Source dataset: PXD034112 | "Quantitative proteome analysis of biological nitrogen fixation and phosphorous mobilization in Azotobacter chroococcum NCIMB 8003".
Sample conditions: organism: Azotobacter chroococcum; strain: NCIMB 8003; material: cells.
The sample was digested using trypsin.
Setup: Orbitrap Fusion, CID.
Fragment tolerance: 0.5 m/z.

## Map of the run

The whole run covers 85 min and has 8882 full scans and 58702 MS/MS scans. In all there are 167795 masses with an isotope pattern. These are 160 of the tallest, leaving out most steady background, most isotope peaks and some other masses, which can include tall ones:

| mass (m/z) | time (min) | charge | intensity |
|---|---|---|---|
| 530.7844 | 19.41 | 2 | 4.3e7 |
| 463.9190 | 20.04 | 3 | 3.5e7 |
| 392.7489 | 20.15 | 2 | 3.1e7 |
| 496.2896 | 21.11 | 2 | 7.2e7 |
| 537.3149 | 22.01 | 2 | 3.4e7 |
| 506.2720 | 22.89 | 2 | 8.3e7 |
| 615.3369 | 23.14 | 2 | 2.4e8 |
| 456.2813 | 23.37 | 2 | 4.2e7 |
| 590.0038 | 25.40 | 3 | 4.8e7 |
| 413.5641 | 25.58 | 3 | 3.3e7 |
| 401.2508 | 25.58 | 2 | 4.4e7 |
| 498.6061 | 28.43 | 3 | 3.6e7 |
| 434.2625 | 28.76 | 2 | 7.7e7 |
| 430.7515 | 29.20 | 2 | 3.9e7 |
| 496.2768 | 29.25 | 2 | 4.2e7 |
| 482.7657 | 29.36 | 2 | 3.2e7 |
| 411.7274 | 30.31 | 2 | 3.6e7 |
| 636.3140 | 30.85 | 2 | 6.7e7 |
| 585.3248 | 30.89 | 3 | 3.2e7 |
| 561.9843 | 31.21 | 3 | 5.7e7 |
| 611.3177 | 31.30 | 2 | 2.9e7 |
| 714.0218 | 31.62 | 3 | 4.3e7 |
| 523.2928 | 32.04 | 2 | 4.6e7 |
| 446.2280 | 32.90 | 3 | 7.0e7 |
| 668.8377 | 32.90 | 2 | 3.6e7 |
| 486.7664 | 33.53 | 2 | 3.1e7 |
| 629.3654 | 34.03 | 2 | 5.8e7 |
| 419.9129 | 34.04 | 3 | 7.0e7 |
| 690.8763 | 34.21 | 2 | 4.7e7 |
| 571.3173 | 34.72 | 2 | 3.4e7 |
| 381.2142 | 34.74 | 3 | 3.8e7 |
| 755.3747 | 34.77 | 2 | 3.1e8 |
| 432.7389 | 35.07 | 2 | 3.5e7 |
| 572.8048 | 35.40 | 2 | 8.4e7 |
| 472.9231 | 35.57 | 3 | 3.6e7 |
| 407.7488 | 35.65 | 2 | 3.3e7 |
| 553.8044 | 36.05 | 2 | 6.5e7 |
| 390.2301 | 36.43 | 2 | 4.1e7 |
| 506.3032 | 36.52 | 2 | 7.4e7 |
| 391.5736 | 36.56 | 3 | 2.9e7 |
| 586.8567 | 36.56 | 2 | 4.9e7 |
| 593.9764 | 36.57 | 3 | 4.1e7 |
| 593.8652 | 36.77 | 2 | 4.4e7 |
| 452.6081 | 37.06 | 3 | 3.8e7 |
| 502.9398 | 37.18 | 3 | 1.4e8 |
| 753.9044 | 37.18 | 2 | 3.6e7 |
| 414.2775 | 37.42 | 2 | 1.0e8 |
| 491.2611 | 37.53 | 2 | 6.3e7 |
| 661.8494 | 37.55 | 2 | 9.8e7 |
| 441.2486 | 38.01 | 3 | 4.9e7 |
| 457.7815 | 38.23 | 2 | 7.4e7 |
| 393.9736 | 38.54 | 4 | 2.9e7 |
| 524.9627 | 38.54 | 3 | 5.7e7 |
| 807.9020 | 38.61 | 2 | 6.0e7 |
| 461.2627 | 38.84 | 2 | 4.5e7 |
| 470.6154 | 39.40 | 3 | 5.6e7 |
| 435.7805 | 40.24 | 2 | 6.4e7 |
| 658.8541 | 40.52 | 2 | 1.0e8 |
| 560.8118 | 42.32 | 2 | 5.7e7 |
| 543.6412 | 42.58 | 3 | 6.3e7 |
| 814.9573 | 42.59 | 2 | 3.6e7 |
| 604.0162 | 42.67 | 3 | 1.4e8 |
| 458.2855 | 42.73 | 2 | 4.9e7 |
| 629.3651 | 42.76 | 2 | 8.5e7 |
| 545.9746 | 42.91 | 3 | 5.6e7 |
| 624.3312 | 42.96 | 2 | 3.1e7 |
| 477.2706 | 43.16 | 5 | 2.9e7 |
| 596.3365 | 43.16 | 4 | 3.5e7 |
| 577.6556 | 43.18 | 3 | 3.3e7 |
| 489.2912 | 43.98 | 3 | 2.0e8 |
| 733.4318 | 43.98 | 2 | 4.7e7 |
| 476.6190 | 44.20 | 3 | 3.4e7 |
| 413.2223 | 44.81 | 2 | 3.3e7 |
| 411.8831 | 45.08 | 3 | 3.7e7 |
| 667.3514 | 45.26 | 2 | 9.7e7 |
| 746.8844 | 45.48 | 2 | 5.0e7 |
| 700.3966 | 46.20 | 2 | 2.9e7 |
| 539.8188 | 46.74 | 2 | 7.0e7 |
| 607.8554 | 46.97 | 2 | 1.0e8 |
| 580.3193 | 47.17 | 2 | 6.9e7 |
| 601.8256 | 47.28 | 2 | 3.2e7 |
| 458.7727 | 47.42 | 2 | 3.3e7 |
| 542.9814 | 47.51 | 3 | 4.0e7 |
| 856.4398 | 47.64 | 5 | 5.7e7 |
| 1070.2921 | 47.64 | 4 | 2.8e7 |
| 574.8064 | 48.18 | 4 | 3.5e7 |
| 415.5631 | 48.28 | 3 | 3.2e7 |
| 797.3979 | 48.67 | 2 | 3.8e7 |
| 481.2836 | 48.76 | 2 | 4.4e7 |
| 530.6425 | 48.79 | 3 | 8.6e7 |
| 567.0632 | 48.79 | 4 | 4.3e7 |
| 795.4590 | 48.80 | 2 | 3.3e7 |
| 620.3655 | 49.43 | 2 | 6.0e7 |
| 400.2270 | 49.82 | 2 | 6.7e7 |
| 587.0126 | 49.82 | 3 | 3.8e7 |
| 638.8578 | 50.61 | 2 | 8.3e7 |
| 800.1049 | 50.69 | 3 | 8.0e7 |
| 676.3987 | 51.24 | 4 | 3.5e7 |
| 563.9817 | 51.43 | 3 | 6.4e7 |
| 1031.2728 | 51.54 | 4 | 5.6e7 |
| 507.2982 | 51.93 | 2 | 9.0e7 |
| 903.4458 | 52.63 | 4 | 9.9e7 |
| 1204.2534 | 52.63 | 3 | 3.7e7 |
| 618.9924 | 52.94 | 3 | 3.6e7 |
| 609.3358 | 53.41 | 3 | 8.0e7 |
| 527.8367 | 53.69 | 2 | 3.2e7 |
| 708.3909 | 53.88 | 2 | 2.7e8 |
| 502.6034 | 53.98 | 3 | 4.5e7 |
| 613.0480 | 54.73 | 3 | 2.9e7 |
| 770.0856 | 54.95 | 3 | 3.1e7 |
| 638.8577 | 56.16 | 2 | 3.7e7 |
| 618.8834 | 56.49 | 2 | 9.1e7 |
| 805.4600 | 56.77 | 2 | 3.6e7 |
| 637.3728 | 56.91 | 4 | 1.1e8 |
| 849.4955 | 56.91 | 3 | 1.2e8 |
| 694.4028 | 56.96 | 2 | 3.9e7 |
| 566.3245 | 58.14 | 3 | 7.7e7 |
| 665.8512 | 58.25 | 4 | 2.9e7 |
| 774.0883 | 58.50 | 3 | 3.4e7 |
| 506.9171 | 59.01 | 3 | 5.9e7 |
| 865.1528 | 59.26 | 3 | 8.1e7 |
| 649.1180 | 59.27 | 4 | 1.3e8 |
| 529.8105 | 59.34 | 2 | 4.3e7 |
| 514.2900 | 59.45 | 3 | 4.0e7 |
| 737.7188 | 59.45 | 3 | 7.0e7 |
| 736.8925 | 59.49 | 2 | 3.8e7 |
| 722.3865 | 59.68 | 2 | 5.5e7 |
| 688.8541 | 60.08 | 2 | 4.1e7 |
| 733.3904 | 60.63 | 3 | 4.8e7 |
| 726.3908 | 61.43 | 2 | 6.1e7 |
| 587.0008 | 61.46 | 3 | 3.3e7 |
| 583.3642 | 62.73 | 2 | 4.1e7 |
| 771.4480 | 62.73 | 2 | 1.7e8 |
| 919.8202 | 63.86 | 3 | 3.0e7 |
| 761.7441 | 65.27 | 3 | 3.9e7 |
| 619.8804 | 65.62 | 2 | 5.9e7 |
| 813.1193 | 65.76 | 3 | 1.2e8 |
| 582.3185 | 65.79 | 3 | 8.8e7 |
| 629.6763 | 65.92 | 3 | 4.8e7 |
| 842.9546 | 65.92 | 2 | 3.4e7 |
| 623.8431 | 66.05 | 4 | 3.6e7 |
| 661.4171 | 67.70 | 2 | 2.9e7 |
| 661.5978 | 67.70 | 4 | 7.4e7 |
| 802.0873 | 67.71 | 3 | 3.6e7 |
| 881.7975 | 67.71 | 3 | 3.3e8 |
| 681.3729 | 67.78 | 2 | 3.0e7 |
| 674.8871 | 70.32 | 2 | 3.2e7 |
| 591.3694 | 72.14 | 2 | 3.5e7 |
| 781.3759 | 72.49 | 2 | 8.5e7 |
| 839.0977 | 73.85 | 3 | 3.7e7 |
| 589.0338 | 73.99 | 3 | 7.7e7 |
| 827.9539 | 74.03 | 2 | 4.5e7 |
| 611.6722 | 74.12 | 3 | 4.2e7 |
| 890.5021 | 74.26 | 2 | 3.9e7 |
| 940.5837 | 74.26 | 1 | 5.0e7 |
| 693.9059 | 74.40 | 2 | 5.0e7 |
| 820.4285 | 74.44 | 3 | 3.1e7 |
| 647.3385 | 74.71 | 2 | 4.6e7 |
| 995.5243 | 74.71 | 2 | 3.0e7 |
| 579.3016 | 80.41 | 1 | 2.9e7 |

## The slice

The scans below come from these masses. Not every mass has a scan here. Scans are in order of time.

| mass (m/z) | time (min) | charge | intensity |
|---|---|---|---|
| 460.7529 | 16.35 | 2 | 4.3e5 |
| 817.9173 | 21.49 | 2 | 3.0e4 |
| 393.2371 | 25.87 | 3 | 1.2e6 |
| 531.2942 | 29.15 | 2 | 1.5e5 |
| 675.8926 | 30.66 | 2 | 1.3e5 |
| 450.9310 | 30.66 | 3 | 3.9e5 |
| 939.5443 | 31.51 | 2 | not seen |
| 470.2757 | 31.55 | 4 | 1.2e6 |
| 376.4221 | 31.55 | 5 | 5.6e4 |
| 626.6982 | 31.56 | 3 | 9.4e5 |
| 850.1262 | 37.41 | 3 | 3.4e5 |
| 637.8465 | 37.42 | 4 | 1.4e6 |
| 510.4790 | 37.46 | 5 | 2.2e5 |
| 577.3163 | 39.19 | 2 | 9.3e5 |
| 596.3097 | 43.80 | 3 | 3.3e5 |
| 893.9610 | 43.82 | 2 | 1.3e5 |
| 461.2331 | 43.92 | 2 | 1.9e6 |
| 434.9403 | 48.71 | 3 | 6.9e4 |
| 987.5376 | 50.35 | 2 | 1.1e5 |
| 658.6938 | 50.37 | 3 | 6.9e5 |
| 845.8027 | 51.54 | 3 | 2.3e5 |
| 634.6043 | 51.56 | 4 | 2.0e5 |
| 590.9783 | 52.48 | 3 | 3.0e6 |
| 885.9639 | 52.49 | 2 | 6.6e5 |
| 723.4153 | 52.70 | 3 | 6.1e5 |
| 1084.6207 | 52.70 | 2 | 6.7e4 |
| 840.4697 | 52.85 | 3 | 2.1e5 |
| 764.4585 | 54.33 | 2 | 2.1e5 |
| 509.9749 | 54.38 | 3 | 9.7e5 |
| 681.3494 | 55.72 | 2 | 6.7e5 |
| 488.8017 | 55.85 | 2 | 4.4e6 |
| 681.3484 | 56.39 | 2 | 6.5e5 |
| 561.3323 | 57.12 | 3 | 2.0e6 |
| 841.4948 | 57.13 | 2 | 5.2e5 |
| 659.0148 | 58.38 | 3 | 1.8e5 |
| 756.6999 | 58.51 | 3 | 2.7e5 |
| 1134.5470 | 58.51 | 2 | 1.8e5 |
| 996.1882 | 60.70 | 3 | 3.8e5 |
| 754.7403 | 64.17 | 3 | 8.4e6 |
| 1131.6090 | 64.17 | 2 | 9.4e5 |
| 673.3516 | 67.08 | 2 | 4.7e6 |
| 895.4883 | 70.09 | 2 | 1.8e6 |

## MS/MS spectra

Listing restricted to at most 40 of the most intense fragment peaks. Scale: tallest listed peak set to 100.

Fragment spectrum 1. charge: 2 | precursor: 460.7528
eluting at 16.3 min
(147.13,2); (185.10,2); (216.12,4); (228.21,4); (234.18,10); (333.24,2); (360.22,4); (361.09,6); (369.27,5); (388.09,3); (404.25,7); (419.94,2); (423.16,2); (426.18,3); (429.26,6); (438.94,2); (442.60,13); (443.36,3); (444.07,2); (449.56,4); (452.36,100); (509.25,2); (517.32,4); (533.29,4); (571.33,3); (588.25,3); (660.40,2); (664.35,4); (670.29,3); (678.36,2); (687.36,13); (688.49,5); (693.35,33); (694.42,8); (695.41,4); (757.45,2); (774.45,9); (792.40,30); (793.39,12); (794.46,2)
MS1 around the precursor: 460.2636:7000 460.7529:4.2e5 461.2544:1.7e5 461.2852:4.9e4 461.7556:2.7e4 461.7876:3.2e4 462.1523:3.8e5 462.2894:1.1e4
What each peak is: 147.13 y1, 216.12 y2-H2O, 228.21 b2, 234.18 y2, 333.24 y3, 360.22 a3, 404.25 y4, 517.32 b4, 533.29 y5, 571.33 b5-NH3, 588.25 b5, 670.29 b6-NH3, 687.36 b6, 688.49 b6 isotope, 693.35 y6, 694.42 y6 isotope, 757.45 b7-NH3, 774.45 b7, 792.40 y7, 793.39 y7 isotope
Assignment: KVC(+57.02)EAVSK
Conf.: 99%

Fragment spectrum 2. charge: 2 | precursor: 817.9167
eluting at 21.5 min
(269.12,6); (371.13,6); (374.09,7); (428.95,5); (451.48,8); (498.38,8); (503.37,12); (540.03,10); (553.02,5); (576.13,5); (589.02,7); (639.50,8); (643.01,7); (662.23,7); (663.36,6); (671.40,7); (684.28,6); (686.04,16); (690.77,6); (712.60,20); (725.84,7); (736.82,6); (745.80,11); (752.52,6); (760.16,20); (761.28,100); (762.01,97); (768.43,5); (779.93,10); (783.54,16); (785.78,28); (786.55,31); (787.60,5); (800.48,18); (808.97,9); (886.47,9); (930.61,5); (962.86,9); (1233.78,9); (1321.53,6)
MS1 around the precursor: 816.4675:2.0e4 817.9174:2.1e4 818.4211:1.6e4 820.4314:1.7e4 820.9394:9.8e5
What each peak is: -
Assignment: unidentified

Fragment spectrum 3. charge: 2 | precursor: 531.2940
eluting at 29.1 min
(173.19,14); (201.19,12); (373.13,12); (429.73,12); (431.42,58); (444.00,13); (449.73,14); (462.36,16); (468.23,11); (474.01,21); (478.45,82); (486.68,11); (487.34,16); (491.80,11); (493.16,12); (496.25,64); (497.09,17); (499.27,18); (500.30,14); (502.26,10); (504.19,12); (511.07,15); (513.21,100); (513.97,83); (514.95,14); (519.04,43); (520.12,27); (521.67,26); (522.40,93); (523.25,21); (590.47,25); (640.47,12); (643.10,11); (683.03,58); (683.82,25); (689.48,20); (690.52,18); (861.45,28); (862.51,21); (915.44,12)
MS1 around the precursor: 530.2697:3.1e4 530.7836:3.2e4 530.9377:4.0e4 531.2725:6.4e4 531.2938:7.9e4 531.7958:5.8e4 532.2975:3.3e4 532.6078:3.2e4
What each peak is: 173.19 a2, 201.19 b2, 373.13 b4, 431.42 y8^2+, 462.36 y4, 496.25 y9^2+, 522.40 p-H2O^2+, 590.47 y5, 689.48 y6, 861.45 y8, 915.44 b9
Assignment: AEGDVKLAMK
Conf.: 99%

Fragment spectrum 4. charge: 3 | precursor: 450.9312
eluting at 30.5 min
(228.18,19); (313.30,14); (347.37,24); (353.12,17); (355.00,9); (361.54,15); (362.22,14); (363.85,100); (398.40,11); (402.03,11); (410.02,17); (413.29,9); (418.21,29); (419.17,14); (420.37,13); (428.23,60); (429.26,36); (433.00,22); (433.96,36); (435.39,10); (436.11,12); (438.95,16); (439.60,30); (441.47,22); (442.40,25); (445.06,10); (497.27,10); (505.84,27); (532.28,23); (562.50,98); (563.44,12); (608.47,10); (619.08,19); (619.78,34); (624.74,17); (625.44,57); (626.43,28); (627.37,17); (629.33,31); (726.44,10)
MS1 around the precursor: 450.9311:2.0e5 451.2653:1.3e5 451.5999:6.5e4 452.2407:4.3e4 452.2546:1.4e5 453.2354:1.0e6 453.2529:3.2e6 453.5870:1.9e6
What each peak is: 228.18 b2, 313.30 b5^2+ or a3, 347.37 y3, 362.22 b6^2+, 363.85 y7^2+, 418.21 y4, 445.06 p-H2O^3+, 505.84 y9^2+, 532.28 y5, 562.50 y10^2+, 619.78 y11^2+, 625.44 b5, 626.43 b5 isotope, 629.33 y6, 726.44 y7
Assignment: LNLRQPPNATAR
Conf.: 99%

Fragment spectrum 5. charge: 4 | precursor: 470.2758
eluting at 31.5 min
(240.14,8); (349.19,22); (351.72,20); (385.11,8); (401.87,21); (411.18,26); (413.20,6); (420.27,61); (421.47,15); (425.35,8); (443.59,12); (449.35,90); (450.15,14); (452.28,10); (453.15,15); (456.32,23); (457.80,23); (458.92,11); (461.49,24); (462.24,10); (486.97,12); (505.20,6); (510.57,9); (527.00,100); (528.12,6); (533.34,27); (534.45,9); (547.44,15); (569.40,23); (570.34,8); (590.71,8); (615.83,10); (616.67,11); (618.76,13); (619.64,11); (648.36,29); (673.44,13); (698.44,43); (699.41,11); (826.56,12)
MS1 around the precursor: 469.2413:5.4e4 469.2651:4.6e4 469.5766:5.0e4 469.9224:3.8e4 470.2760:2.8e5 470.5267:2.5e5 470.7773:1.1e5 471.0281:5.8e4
What each peak is: 240.14 b2-H2O, 349.19 y3, 420.27 y4, 421.47 y4 isotope, 449.35 b12^3+, 456.32 b4, 462.24 b8^2+, 527.00 y10^2+, 533.34 y5, 534.45 y5 isotope, 547.44 b10^2+, 569.40 b5, 570.34 b5 isotope, 590.71 y11^2+, 615.83 b11^2+, 648.36 y6, 673.44 b12^2+, 698.44 b6, 699.41 b6 isotope, 826.56 b7
Assignment: TRVVLEKPIGHDLASSR
Conf.: 99%

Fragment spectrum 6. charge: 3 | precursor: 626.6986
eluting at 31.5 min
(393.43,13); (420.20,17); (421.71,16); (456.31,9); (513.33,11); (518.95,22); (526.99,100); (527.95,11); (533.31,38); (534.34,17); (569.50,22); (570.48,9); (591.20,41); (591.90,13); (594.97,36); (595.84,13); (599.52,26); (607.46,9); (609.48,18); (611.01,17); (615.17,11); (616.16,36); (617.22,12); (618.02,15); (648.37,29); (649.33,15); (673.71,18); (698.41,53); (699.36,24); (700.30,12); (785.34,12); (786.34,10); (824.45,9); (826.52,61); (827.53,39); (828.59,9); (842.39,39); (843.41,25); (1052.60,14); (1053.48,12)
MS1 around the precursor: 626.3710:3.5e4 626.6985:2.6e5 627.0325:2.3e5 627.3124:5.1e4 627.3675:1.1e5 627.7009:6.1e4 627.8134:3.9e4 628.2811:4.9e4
The same neutral mass as scan 5, at another charge and at about the same time. The peaks in common include scan 5's b7, b11^2+, b12^2+, y4, y5, y6, y10^2+ and y11^2+.
What each peak is: 393.43 y7^2+, 420.20 y4, 421.71 y8^2+, 456.31 b4, 518.95 b9^2+, 526.99 y10^2+, 533.31 y5, 534.34 y5 isotope, 569.50 b5, 570.48 b5 isotope, 591.20 y11^2+, 616.16 b11^2+, 648.37 y6, 649.33 y6 isotope, 673.71 b12^2+, 698.41 b6, 699.36 b6 isotope, 785.34 y7, 824.45 y8-H2O, 826.52 b7, 827.53 b7 isotope, 842.39 y8, 843.41 y8 isotope, 1052.60 y10, 1053.48 y10 isotope
Assignment: TRVVLEKPIGHDLASSR
Conf.: 99%

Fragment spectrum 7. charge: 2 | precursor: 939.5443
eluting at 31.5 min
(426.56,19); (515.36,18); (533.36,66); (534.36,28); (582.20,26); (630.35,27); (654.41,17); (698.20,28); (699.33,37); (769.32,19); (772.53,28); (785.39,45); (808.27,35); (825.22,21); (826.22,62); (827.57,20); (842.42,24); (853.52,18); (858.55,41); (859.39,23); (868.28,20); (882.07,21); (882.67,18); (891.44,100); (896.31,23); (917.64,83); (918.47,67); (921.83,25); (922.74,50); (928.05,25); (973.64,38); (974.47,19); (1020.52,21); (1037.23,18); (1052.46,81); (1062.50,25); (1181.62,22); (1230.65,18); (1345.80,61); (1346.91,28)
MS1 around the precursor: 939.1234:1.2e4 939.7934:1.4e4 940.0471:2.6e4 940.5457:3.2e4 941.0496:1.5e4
The same neutral mass as scan 5, in a different charge state and at about the same time. Recurring here: that scan's b6, b7 and y5.
What each peak is: 515.36 y5-H2O, 533.36 y5, 534.36 y5 isotope, 630.35 y6-H2O, 698.20 b6, 785.39 y7, 826.22 b7, 842.42 y8, 1052.46 y10, 1230.65 b11, 1345.80 b12, 1346.91 b12 isotope
Assignment: TRVVLEKPIGHDLASSR
Conf.: 90%

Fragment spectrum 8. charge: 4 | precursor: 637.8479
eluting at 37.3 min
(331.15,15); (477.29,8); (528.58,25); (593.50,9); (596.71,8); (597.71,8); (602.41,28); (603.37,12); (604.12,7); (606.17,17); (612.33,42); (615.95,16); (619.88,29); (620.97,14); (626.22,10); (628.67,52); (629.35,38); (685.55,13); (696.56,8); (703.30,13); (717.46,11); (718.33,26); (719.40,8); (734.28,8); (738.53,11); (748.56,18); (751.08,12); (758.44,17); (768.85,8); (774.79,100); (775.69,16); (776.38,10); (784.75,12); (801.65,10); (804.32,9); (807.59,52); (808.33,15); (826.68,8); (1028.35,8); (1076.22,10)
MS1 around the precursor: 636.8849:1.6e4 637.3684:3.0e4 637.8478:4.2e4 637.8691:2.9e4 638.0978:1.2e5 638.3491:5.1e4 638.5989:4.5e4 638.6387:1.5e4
What each peak is: 331.15 y3, 477.29 y9^2+, 602.41 y6, 603.37 y6 isotope, 604.12 b11^2+, 612.33 b6, 718.33 b14^2+, 774.79 y22^3+, 784.75 y15^2+, 801.65 b23^3+ or y23-H2O^3+, 807.59 y23^3+, 1076.22 y20^2+
Assignment: KVAVVDDRPQVGGNC(+57.02)THLGTIPSK
Conf.: 99%

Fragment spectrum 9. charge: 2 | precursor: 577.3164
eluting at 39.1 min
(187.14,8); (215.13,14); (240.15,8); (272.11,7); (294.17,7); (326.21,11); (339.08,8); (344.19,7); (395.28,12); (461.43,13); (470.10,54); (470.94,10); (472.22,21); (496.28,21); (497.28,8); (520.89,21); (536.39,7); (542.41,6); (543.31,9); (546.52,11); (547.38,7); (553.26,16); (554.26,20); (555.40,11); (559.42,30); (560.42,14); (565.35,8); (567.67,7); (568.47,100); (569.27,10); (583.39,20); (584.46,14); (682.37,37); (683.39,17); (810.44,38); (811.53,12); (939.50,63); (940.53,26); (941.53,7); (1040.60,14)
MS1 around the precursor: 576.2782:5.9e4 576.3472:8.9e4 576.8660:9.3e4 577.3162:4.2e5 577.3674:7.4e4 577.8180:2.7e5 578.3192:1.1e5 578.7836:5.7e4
What each peak is: 187.14 a2, 215.13 b2, 294.17 y2, 326.21 b3-H2O, 344.19 b3, 395.28 y3, 461.43 y8-H2O^2+, 470.10 y8^2+, 472.22 b4, 496.28 y4, 497.28 y4 isotope, 520.89 y9^2+, 543.31 a5, 553.26 b5-H2O, 554.26 b5-NH3, 565.35 y5-H2O, 568.47 p-H2O^2+, 583.39 y5, 682.37 y6, 683.39 y6 isotope, 810.44 y7, 811.53 y7 isotope, 939.50 y8, 940.53 y8 isotope, 1040.60 y9
Assignment: LTEQVSTTFK
Conf.: 99%

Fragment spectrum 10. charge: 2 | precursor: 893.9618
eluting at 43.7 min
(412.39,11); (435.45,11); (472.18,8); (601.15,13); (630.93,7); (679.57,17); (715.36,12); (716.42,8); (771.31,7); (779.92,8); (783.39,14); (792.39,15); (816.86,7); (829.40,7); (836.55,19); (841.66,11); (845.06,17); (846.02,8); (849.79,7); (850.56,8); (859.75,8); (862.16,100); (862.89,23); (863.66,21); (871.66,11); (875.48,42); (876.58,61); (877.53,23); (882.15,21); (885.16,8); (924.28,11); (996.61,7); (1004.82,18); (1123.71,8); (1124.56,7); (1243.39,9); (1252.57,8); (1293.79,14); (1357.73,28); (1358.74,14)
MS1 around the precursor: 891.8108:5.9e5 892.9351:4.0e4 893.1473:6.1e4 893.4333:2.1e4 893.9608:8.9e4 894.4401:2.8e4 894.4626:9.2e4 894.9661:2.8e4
What each peak is: 412.39 b5-H2O, 630.93 y11^2+, 679.57 y12^2+, 715.36 y13^2+, 771.31 y14^2+, 783.39 y7, 792.39 b8, 841.66 y16-H2O^2+, 850.56 y16^2+, 885.16 p-H2O^2+, 1123.71 y10, 1124.56 y10 isotope, 1357.73 y12, 1358.74 y12 isotope
Assignment: SGTLAPHQIVGM(+15.99)GEAFR
Conf.: 99%

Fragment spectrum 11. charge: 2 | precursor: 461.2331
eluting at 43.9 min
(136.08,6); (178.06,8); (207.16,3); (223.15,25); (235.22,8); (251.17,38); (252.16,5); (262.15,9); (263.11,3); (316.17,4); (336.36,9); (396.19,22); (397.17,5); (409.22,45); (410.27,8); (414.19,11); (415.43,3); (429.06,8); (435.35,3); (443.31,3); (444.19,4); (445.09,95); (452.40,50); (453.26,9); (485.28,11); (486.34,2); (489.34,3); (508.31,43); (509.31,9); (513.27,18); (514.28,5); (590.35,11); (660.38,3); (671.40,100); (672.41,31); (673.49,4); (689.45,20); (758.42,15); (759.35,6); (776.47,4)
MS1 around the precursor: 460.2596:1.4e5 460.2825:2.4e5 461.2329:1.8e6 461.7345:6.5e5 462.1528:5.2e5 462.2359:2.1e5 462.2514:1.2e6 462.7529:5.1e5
What each peak is: 223.15 a2, 251.17 b2, 262.15 y2, 336.36 y5^2+, 396.19 b3-H2O, 409.22 y3, 410.27 y3 isotope, 414.19 b3, 452.40 p-H2O^2+, 485.28 a4, 508.31 y4, 509.31 y4 isotope, 513.27 b4, 514.28 b4 isotope, 660.38 b5, 671.40 y5, 672.41 y5 isotope, 758.42 y6, 759.35 y6 isotope
Assignment: YSYVFSR
Conf.: 99%

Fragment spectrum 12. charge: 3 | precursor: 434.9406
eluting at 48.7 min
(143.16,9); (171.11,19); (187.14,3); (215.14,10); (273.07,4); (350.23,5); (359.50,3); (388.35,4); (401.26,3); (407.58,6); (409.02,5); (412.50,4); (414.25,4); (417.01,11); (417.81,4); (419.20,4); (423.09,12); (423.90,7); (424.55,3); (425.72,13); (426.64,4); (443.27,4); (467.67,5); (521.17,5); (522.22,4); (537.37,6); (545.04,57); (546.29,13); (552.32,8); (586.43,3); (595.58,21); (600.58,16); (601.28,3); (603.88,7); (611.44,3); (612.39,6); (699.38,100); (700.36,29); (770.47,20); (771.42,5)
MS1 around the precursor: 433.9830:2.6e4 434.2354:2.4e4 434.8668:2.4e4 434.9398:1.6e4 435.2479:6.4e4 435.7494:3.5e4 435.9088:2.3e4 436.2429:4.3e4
What each peak is: 187.14 a2, 215.14 b2, 359.50 b6^2+, 388.35 y3, 409.02 b7^2+, 545.04 y9^2+, 595.58 y10^2+, 699.38 b6-H2O, 700.36 b6-H2O isotope
Assignment: LTFQVKVVNVR
Conf.: 65%
Could also be: anything else, probability 35%

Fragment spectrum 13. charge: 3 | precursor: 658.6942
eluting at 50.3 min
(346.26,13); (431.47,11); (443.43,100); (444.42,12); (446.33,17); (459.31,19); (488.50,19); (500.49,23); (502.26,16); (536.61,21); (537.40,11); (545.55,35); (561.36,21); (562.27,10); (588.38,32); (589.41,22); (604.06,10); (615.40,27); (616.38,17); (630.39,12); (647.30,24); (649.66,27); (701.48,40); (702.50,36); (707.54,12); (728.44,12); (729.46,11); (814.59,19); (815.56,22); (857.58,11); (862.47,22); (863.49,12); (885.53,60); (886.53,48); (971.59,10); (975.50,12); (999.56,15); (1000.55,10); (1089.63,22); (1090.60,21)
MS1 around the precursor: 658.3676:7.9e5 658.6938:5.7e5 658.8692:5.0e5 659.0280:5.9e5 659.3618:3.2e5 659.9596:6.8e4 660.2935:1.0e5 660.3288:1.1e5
What each peak is: 443.43 y8^2+, 446.33 y4, 488.50 b9^2+, 500.49 y9^2+, 545.55 b10^2+, 561.36 y5, 562.27 y5 isotope, 615.40 b6-NH3, 707.54 b13^2+, 815.56 b15^2+, 862.47 b8, 863.49 b8 isotope, 885.53 y8, 975.50 b9, 999.56 y9, 1000.55 y9 isotope, 1089.63 b10
Assignment: ARLGAYTEINPQVDTGIR
Conf.: 90%

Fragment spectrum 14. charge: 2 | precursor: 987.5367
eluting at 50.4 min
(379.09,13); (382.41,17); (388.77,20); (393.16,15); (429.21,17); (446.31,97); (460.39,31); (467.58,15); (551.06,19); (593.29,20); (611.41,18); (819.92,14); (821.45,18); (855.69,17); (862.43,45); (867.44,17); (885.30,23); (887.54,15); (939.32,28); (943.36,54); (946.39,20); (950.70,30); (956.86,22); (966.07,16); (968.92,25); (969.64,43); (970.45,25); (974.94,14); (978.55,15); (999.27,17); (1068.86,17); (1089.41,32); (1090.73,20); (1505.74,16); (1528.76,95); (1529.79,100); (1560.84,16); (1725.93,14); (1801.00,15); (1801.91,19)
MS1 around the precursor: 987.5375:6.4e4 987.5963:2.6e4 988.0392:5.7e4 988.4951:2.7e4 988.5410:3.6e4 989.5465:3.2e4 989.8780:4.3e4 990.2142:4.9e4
The same neutral mass as scan 13, in a different charge state and at about the same time. Recurring here: scan 13's b8, b10, y4, y8 and y9.
What each peak is: 429.21 y4-NH3, 446.31 y4, 862.43 b8, 867.44 y8-H2O, 885.30 y8, 978.55 p-H2O^2+, 999.27 y9, 1089.41 b10, 1505.74 y13, 1528.76 b14, 1529.79 b14 isotope
Assignment: ARLGAYTEINPQVDTGIR
Conf.: 90%

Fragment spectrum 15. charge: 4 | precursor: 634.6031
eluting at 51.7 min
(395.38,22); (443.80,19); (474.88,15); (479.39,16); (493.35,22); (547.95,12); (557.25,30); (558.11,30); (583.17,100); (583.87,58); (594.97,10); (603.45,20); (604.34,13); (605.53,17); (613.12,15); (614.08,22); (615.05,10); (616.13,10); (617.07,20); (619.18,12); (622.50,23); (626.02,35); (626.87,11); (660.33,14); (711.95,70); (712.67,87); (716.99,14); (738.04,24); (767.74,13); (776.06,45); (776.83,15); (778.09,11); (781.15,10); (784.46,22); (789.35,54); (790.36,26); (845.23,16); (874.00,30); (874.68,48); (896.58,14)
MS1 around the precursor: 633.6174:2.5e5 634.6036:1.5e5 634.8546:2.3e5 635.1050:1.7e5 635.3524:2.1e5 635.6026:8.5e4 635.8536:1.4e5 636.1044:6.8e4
What each peak is: 395.38 b7^2+, 443.80 b8^2+, 493.35 b9^2+, 557.25 b10^2+, 583.17 y17^3+, 660.33 b6, 711.95 y14^2+, 776.06 y15^2+, 789.35 b7, 790.36 b7 isotope, 874.00 y17^2+
Assignment: M(+15.99)ARDGIEPVQPGSVGPLKQIEAVK
Conf.: 90%

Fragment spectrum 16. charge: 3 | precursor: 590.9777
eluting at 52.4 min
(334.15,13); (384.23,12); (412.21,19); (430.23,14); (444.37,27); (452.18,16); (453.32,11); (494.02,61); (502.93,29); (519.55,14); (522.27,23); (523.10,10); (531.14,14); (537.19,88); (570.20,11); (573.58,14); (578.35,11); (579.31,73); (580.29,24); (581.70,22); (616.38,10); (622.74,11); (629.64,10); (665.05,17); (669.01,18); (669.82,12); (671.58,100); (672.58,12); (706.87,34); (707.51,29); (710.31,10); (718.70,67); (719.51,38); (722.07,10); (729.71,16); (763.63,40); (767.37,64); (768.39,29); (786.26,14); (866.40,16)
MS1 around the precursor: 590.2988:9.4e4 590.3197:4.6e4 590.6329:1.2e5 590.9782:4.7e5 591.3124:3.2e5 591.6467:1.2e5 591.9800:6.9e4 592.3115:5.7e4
Compared with scan 10, this peptide measures about 16.00 Da lighter. Moved by the same mass, divided by the ion's charge: scan 10's y7 to 767.37, y11^2+ to 622.74, y12^2+ to 671.58, y13^2+ to 706.87, y14^2+ to 763.63.
What each peak is: 384.23 y7^2+, 412.21 b5-H2O, 430.23 b5, 444.37 b9-H2O^2+, 494.02 b10-H2O^2+, 502.93 b10^2+, 522.27 y4, 523.10 y4 isotope, 579.31 y5, 580.29 y5 isotope, 616.38 b13-H2O^2+, 622.74 y11^2+, 671.58 y12^2+, 706.87 y13^2+, 710.31 y6, 763.63 y14^2+, 767.37 y7, 768.39 y7 isotope, 866.40 y8
Assignment: SGTLAPHQIVGMGEAFR
Conf.: 99%

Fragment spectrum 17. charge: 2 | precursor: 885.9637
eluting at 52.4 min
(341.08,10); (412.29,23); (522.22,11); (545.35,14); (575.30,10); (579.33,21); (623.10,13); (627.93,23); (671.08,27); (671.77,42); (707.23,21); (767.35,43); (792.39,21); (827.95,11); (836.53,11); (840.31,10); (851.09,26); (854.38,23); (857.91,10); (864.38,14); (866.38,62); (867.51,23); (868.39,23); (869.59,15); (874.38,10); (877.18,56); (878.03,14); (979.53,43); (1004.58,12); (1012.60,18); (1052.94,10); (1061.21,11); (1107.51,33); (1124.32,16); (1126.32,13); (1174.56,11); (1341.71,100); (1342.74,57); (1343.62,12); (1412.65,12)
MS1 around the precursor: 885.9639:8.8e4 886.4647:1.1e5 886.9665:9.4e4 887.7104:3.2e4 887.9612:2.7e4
The same neutral mass as scan 16, at another charge and at about the same time. Shared peaks include that scan's y4, y5, y7, y8, y11^2+ and y12^2+.
What each peak is: 341.08 b4-H2O, 412.29 b5-H2O, 522.22 y4, 545.35 y10-H2O^2+, 579.33 y5, 623.10 y11^2+, 671.77 y12^2+, 767.35 y7, 792.39 b8, 866.38 y8, 867.51 y8 isotope, 877.18 p-H2O^2+, 979.53 y9, 1004.58 b10, 1107.51 y10, 1174.56 b12-H2O, 1341.71 y12, 1342.74 y12 isotope, 1412.65 y13
Assignment: SGTLAPHQIVGMGEAFR
Conf.: 99%

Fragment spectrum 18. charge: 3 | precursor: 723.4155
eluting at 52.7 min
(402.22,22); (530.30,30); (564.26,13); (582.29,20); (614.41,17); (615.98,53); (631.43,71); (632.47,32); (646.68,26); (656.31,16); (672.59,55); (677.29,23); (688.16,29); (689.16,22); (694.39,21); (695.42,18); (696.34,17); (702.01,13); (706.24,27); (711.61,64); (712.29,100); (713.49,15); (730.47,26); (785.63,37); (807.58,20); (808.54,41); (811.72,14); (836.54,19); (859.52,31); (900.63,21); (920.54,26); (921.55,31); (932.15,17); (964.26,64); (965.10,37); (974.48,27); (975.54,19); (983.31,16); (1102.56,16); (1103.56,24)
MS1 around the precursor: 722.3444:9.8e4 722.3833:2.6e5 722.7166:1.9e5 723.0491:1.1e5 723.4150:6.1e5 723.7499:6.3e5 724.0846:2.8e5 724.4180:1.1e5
What each peak is: 402.22 y3, 530.30 y4, 582.29 b5-NH3, 614.41 y5-NH3, 615.98 y10^2+, 631.43 y5, 632.47 y5 isotope, 672.59 y11^2+, 694.39 b6-H2O, 712.29 b6, 730.47 y6, 785.63 y13^2+, 859.52 y7, 920.54 b8-H2O, 921.55 b8-NH3, 964.26 y16^2+, 974.48 y8, 975.54 y8 isotope, 1102.56 y9
Assignment: QLQQTLILKQDEVTQLNR
Conf.: 99%

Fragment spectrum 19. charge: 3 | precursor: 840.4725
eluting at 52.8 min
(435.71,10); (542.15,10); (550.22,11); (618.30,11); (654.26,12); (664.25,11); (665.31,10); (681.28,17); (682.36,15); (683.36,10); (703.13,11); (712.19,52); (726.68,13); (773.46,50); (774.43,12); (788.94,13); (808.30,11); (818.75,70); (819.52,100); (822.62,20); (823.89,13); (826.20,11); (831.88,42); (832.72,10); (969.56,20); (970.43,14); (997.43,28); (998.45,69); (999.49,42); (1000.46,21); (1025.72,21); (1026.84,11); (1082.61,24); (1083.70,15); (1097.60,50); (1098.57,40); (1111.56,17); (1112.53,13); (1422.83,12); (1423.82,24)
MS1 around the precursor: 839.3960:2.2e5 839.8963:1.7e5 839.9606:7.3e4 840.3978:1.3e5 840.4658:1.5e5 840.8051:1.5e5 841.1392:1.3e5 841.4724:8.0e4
Against scan 15, the neutral mass is about 15.99 Da lighter. Recurring here: that scan's y14^2+. Moved by the same mass, divided by the ion's charge: that scan's b7 to 773.46, b8^2+ to 435.71.
What each peak is: 435.71 b8^2+, 542.15 y10^2+, 703.13 y14-H2O^2+, 712.19 y14^2+, 773.46 b7, 774.43 b7 isotope, 969.56 b9, 970.43 b9 isotope, 1025.72 y9, 1026.84 y9 isotope, 1082.61 y10, 1083.70 y10 isotope, 1097.60 b10, 1098.57 b10 isotope, 1422.83 y14
Assignment: MARDGIEPVQPGSVGPLKQIEAVK
Conf.: 90%

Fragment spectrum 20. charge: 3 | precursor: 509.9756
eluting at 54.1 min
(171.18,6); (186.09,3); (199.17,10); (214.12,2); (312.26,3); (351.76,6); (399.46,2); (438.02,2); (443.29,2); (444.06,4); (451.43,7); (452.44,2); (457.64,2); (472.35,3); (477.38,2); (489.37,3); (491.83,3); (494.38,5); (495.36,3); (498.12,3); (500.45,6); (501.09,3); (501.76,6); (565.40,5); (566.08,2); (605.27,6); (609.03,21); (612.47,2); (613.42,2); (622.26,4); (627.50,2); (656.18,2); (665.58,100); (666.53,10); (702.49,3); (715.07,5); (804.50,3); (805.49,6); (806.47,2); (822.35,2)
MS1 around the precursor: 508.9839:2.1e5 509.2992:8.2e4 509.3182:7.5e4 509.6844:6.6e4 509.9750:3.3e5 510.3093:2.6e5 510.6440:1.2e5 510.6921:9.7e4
What each peak is: 171.18 a2, 199.17 b2, 312.26 b3, 399.46 b4, 451.43 y8^2+, 494.38 b5-H2O, 565.40 y10^2+, 605.27 y5, 609.03 y11^2+, 627.50 b6, 665.58 y12^2+, 702.49 y6, 715.07 y13^2+
Assignment: VVLSIDAKPPYGIR
Conf.: 99%

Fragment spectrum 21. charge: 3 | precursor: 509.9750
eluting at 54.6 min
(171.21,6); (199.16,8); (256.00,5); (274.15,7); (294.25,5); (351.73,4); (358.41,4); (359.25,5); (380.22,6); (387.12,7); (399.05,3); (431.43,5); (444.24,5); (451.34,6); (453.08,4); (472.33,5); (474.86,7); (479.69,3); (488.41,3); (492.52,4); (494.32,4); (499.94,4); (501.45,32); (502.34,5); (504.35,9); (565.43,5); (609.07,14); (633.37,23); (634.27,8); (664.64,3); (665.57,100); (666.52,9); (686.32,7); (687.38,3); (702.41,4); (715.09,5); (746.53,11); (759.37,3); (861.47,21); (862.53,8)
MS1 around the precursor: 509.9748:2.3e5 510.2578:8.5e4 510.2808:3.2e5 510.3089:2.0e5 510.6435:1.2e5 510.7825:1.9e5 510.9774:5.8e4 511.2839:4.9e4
The same precursor as scan 20. Recurring here: scan 20's b2, y6, y8^2+, y10^2+, y11^2+, y12^2+ and y13^2+.
What each peak is: 171.21 a2, 199.16 b2, 294.25 b3-H2O, 451.34 y8^2+, 494.32 b5-H2O, 504.35 p-H2O^3+, 565.43 y10^2+, 609.07 y11^2+, 665.57 y12^2+, 702.41 y6, 715.09 y13^2+
Assignment: VVLSIDAKPPYGIR
Conf.: 90%

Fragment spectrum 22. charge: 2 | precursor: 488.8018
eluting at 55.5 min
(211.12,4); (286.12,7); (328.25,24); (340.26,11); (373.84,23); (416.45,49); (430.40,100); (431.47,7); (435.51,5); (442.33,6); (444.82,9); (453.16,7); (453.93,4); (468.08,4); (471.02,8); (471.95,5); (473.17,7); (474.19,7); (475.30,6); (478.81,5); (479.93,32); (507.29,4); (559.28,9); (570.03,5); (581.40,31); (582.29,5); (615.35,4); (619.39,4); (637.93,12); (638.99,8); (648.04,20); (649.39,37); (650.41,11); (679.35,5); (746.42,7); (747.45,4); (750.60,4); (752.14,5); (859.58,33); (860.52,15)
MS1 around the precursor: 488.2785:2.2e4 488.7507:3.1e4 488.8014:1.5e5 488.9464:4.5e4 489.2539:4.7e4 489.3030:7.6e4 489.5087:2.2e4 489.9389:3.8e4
What each peak is: 328.25 y3, 373.84 b7^2+, 430.40 b8^2+, 479.93 p-H2O^2+, 649.39 b6, 650.41 b6 isotope, 746.42 b7, 747.45 b7 isotope, 750.60 y7, 859.58 b8, 860.52 b8 isotope
Assignment: ILHVGEPLV
Conf.: 90%

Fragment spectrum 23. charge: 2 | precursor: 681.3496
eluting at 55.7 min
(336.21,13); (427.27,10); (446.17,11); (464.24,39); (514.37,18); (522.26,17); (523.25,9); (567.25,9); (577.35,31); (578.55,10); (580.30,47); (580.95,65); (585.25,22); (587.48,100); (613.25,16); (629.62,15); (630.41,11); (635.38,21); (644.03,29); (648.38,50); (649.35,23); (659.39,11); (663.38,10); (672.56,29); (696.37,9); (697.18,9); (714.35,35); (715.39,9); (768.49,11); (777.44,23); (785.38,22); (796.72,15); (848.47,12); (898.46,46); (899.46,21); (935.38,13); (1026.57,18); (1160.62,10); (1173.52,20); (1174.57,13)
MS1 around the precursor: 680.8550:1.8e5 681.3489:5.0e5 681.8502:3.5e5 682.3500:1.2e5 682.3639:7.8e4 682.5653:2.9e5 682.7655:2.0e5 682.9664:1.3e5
What each peak is: 336.21 y3, 427.27 b4, 446.17 y4-H2O, 464.24 y4, 514.37 b5, 567.25 b6-H2O, 577.35 y5, 578.55 y5 isotope, 585.25 b6, 648.38 y6, 649.35 y6 isotope, 672.56 p-H2O^2+, 696.37 b7-H2O, 714.35 b7, 715.39 b7 isotope, 777.44 y7, 785.38 b8, 848.47 y8, 898.46 b9, 899.46 b9 isotope, 935.38 y9, 1026.57 b10, 1173.52 b11, 1174.57 b11 isotope
Assignment: VQQASAEALQM(+15.99)LG
Conf.: 99%

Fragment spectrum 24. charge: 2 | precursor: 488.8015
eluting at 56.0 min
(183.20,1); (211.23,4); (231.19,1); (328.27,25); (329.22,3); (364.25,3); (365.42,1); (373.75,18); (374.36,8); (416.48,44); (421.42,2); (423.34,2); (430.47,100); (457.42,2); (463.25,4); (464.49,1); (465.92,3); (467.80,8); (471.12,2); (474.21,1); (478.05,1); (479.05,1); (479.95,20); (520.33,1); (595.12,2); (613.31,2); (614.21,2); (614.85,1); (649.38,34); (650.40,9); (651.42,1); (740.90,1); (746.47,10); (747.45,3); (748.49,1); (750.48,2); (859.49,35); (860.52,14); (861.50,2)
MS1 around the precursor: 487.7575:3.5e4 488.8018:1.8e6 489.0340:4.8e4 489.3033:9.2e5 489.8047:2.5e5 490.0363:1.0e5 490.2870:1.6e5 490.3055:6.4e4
The same precursor as scan 22. The peaks in common include scan 22's b6, b7, b7^2+, b8, b8^2+, y3 and y7.
What each peak is: 231.19 y2, 328.27 y3, 364.25 b3, 373.75 b7^2+, 430.47 b8^2+, 463.25 b4, 479.95 p-H2O^2+, 520.33 b5, 613.31 y6, 649.38 b6, 650.40 b6 isotope, 746.47 b7, 747.45 b7 isotope, 750.48 y7, 859.49 b8, 860.52 b8 isotope
Assignment: ILHVGEPLV
Conf.: 99%

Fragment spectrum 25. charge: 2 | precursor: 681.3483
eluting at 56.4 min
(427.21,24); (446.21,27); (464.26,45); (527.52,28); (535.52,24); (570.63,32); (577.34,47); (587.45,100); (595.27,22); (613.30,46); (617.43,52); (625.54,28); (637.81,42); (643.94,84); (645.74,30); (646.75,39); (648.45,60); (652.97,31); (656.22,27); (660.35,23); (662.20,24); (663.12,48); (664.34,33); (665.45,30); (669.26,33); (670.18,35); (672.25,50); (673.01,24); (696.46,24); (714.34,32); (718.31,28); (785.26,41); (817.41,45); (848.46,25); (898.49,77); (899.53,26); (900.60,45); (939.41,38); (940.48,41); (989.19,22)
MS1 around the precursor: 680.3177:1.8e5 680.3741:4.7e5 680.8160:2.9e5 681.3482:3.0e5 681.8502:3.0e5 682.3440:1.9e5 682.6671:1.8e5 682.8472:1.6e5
The same precursor as scan 23. Shared peaks include that scan's b4, b7, b9, y4, y5, y6 and y8.
What each peak is: 427.21 b4, 446.21 y4-H2O, 464.26 y4, 577.34 y5, 648.45 y6, 672.25 p-H2O^2+, 696.46 b7-H2O, 714.34 b7, 848.46 y8, 898.49 b9, 899.53 b9 isotope
Assignment: VQQASAEALQM(+15.99)LG
Conf.: 90%

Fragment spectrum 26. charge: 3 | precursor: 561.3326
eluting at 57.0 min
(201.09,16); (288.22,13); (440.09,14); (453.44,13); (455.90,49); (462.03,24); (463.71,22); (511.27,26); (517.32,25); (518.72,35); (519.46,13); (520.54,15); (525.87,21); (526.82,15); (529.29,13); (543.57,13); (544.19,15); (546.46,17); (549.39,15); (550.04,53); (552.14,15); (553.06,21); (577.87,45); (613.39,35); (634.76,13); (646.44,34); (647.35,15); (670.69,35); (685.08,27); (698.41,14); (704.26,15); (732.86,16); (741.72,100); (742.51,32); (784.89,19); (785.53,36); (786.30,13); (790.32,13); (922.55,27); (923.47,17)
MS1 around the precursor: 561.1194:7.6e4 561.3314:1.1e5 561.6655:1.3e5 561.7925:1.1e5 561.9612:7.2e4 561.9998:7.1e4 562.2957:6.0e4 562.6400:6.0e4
What each peak is: 201.09 b2, 288.22 y2, 453.44 b8-H2O^2+, 517.32 y4, 518.72 b9^2+, 646.44 y5, 647.35 y5 isotope, 685.08 y11^2+, 741.72 y12^2+, 784.89 y13^2+
Assignment: LSLQRPDILETQLR
Conf.: 85%
Could also be: anything else, probability 15%

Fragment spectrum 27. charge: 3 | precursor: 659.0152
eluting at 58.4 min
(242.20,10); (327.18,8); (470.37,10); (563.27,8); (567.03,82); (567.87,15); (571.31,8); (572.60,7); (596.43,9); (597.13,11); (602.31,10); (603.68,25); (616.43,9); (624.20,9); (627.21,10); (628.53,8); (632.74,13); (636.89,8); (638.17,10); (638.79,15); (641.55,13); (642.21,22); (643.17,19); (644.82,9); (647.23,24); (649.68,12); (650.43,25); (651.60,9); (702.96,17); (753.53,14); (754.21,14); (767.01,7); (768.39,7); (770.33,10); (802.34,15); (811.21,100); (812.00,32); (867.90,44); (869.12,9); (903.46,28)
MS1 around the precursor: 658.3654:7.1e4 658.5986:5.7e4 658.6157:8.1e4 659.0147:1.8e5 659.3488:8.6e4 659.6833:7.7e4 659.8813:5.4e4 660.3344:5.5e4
What each peak is: 242.20 b3, 470.37 b5, 563.27 b12^2+, 571.31 b6, 603.68 y10^2+, 702.96 y12^2+, 753.53 y13^2+ or b8-NH3, 770.33 b8, 811.21 y14^2+, 867.90 y15^2+
Assignment: GLAIDTAQPAGEEFPRFR
Conf.: 90%

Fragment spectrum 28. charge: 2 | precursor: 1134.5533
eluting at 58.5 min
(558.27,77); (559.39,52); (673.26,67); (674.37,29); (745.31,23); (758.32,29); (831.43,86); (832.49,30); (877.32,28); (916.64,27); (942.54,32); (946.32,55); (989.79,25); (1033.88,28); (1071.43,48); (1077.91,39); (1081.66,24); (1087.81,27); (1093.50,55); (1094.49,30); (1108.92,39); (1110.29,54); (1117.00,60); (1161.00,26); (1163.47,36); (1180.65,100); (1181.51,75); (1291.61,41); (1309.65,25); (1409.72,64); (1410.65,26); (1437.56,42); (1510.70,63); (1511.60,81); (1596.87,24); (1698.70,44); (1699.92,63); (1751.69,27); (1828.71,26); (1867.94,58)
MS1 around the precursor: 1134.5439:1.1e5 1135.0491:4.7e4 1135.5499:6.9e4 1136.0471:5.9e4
What each peak is: 558.27 y5, 673.26 y6, 674.37 y6 isotope, 758.32 b7, 831.43 y8, 832.49 y8 isotope, 946.32 y9, 1033.88 y19-H2O^2+ or y19-NH3^2+, 1071.43 b10-NH3, 1093.50 y10, 1094.49 y10 isotope, 1180.65 y11, 1181.51 y11 isotope, 1409.72 y13, 1410.65 y13 isotope, 1437.56 b13, 1510.70 y14, 1698.70 y16
Assignment: ALQQEGMTTQSFDSADGVLNR
Conf.: 90%

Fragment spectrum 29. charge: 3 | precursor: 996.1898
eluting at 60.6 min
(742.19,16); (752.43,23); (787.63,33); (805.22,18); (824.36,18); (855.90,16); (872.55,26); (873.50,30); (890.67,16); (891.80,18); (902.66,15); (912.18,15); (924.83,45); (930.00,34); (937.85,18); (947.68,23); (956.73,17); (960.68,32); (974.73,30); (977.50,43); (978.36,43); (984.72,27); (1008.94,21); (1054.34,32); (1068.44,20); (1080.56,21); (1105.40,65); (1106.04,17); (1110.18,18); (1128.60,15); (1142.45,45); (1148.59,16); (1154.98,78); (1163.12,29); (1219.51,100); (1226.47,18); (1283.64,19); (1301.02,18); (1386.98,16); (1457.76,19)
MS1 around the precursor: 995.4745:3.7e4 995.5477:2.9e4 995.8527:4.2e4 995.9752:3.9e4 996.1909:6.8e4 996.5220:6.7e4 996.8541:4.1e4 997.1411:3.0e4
What each peak is: 924.83 y25^3+, 930.00 y17^2+, 1054.34 y19^2+, 1080.56 y9, 1105.40 y20^2+, 1128.60 b10, 1154.98 y21^2+, 1219.51 y22^2+, 1301.02 y23^2+
Assignment: LTNGYEVTSYIGGEGHNLQEHSVVLIR isolated at M+1
Conf.: 60%
Could also be: LTNGYEVTSYIGGEGHN(+0.98)LQEHSVVLIR, probability 25%; anything else, probability 15%

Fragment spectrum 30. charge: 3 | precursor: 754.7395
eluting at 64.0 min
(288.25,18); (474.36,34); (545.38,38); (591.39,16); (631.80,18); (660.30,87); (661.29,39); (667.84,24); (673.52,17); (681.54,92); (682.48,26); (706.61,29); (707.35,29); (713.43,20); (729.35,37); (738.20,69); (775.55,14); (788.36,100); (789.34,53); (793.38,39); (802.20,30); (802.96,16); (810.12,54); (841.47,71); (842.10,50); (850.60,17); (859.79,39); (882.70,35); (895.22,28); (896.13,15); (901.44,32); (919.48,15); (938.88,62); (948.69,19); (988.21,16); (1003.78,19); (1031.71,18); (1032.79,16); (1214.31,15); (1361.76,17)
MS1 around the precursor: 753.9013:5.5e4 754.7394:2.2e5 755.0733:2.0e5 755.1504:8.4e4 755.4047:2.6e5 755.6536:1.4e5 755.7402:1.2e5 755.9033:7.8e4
What each peak is: 288.25 y2, 474.36 y4, 545.38 y5, 631.80 b12^2+, 660.30 y6, 661.29 y6 isotope, 681.54 b13^2+, 707.35 y13^2+, 713.43 b7, 738.20 b14^2+, 775.55 y14^2+, 788.36 y7, 789.34 y7 isotope, 802.20 b15^2+, 850.60 b16-H2O^2+ or b8, 859.79 b16^2+, 895.22 b17^2+, 901.44 y8, 919.48 a9, 938.88 y17^2+, 988.21 b19^2+, 1361.76 b13
Assignment: GSLELNVHPSVEVIQDAGELR
Conf.: 99%

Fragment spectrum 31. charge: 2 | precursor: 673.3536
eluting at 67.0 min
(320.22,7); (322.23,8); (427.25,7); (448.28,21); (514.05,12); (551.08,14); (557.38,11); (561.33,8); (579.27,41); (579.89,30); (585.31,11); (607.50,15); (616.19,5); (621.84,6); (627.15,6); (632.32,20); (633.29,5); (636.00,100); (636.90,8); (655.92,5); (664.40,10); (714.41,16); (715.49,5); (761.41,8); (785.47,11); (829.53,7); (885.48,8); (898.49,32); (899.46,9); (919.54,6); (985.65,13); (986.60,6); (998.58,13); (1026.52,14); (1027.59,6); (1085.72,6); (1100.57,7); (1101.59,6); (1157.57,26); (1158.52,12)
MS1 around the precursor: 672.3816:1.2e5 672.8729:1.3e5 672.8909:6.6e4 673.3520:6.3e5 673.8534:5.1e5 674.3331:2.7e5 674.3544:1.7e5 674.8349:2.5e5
Against scan 25, the neutral mass is about 15.99 Da lighter. Recurring here: that scan's b4, b7 and b9. Shifted by that mass: that scan's y4 to 448.28, y5 to 561.33, y6 to 632.32.
What each peak is: 320.22 y3, 427.25 b4, 448.28 y4, 561.33 y5, 585.31 b6, 632.32 y6, 633.29 y6 isotope, 664.40 p-H2O^2+, 714.41 b7, 715.49 b7 isotope, 761.41 y7, 785.47 b8, 898.49 b9, 899.46 b9 isotope, 919.54 y9, 998.58 a10, 1026.52 b10, 1027.59 b10 isotope, 1100.57 y11-H2O, 1157.57 b11, 1158.52 b11 isotope
Assignment: VQQASAEALQMLG
Conf.: 99%

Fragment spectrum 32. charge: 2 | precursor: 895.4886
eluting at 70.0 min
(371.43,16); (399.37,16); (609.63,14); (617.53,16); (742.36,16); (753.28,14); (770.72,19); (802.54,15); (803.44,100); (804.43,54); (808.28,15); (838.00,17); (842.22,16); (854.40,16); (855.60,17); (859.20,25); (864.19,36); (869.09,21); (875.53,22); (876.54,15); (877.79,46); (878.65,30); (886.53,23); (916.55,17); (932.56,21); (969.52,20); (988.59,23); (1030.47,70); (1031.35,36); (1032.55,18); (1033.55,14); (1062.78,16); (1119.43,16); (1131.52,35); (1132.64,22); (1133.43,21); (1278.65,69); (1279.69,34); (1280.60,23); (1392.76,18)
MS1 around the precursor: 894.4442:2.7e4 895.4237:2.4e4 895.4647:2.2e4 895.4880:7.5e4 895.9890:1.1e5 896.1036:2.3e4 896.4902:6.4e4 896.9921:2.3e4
What each peak is: 399.37 b4 or y4-NH3, 617.53 y6, 742.36 b7-H2O, 753.28 y15^2+, 803.44 y8, 804.43 y8 isotope, 886.53 p-H2O^2+, 916.55 y9, 969.52 b10-H2O, 1030.47 y11, 1031.35 y11 isotope, 1131.52 y12, 1132.64 y12 isotope, 1278.65 y13, 1279.69 y13 isotope
Assignment: LDGLIFTGGIGENSAAVR
Conf.: 90%

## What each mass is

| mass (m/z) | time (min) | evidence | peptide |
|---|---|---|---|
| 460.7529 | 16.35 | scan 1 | KVC(+57.02)EAVSK |
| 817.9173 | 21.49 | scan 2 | no label |
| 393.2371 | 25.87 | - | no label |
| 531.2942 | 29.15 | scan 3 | AEGDVKLAMK |
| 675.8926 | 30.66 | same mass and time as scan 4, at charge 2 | LNLRQPPNATAR |
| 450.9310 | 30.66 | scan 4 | LNLRQPPNATAR |
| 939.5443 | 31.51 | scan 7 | TRVVLEKPIGHDLASSR |
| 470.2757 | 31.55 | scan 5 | TRVVLEKPIGHDLASSR |
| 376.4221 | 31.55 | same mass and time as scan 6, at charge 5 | TRVVLEKPIGHDLASSR |
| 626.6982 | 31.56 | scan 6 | TRVVLEKPIGHDLASSR |
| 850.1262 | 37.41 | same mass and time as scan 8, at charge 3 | KVAVVDDRPQVGGNC(+57.02)THLGTIPSK |
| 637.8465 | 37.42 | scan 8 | KVAVVDDRPQVGGNC(+57.02)THLGTIPSK |
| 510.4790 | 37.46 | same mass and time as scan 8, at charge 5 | KVAVVDDRPQVGGNC(+57.02)THLGTIPSK |
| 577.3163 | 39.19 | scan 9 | LTEQVSTTFK |
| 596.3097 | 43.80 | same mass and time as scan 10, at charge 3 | SGTLAPHQIVGM(+15.99)GEAFR |
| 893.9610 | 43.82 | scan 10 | SGTLAPHQIVGM(+15.99)GEAFR |
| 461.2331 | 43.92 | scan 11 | YSYVFSR |
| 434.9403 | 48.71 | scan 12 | LTFQVKVVNVR (uncertain) |
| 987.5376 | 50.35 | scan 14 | ARLGAYTEINPQVDTGIR |
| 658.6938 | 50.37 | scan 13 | ARLGAYTEINPQVDTGIR |
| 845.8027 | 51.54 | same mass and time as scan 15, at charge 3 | M(+15.99)ARDGIEPVQPGSVGPLKQIEAVK |
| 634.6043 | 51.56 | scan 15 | M(+15.99)ARDGIEPVQPGSVGPLKQIEAVK |
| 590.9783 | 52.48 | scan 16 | SGTLAPHQIVGMGEAFR |
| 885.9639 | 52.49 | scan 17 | SGTLAPHQIVGMGEAFR |
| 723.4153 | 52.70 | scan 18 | QLQQTLILKQDEVTQLNR |
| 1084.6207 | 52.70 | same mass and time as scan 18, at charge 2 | QLQQTLILKQDEVTQLNR |
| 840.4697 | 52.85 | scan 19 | MARDGIEPVQPGSVGPLKQIEAVK |
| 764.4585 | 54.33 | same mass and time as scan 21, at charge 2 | VVLSIDAKPPYGIR |
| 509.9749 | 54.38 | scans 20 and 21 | VVLSIDAKPPYGIR |
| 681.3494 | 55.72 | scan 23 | VQQASAEALQM(+15.99)LG |
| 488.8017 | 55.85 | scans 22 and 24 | ILHVGEPLV |
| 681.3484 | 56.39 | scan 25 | VQQASAEALQM(+15.99)LG |
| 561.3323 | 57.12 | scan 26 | LSLQRPDILETQLR |
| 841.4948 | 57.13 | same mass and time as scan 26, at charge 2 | LSLQRPDILETQLR |
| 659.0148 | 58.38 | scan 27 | GLAIDTAQPAGEEFPRFR |
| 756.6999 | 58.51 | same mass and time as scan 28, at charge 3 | ALQQEGMTTQSFDSADGVLNR |
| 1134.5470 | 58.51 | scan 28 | ALQQEGMTTQSFDSADGVLNR |
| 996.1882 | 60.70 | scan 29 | LTNGYEVTSYIGGEGHNLQEHSVVLIR isolated at M+1 (uncertain) |
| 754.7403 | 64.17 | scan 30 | GSLELNVHPSVEVIQDAGELR |
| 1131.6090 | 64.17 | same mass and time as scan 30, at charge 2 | GSLELNVHPSVEVIQDAGELR |
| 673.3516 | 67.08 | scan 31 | VQQASAEALQMLG |
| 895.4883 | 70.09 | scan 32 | LDGLIFTGGIGENSAAVR |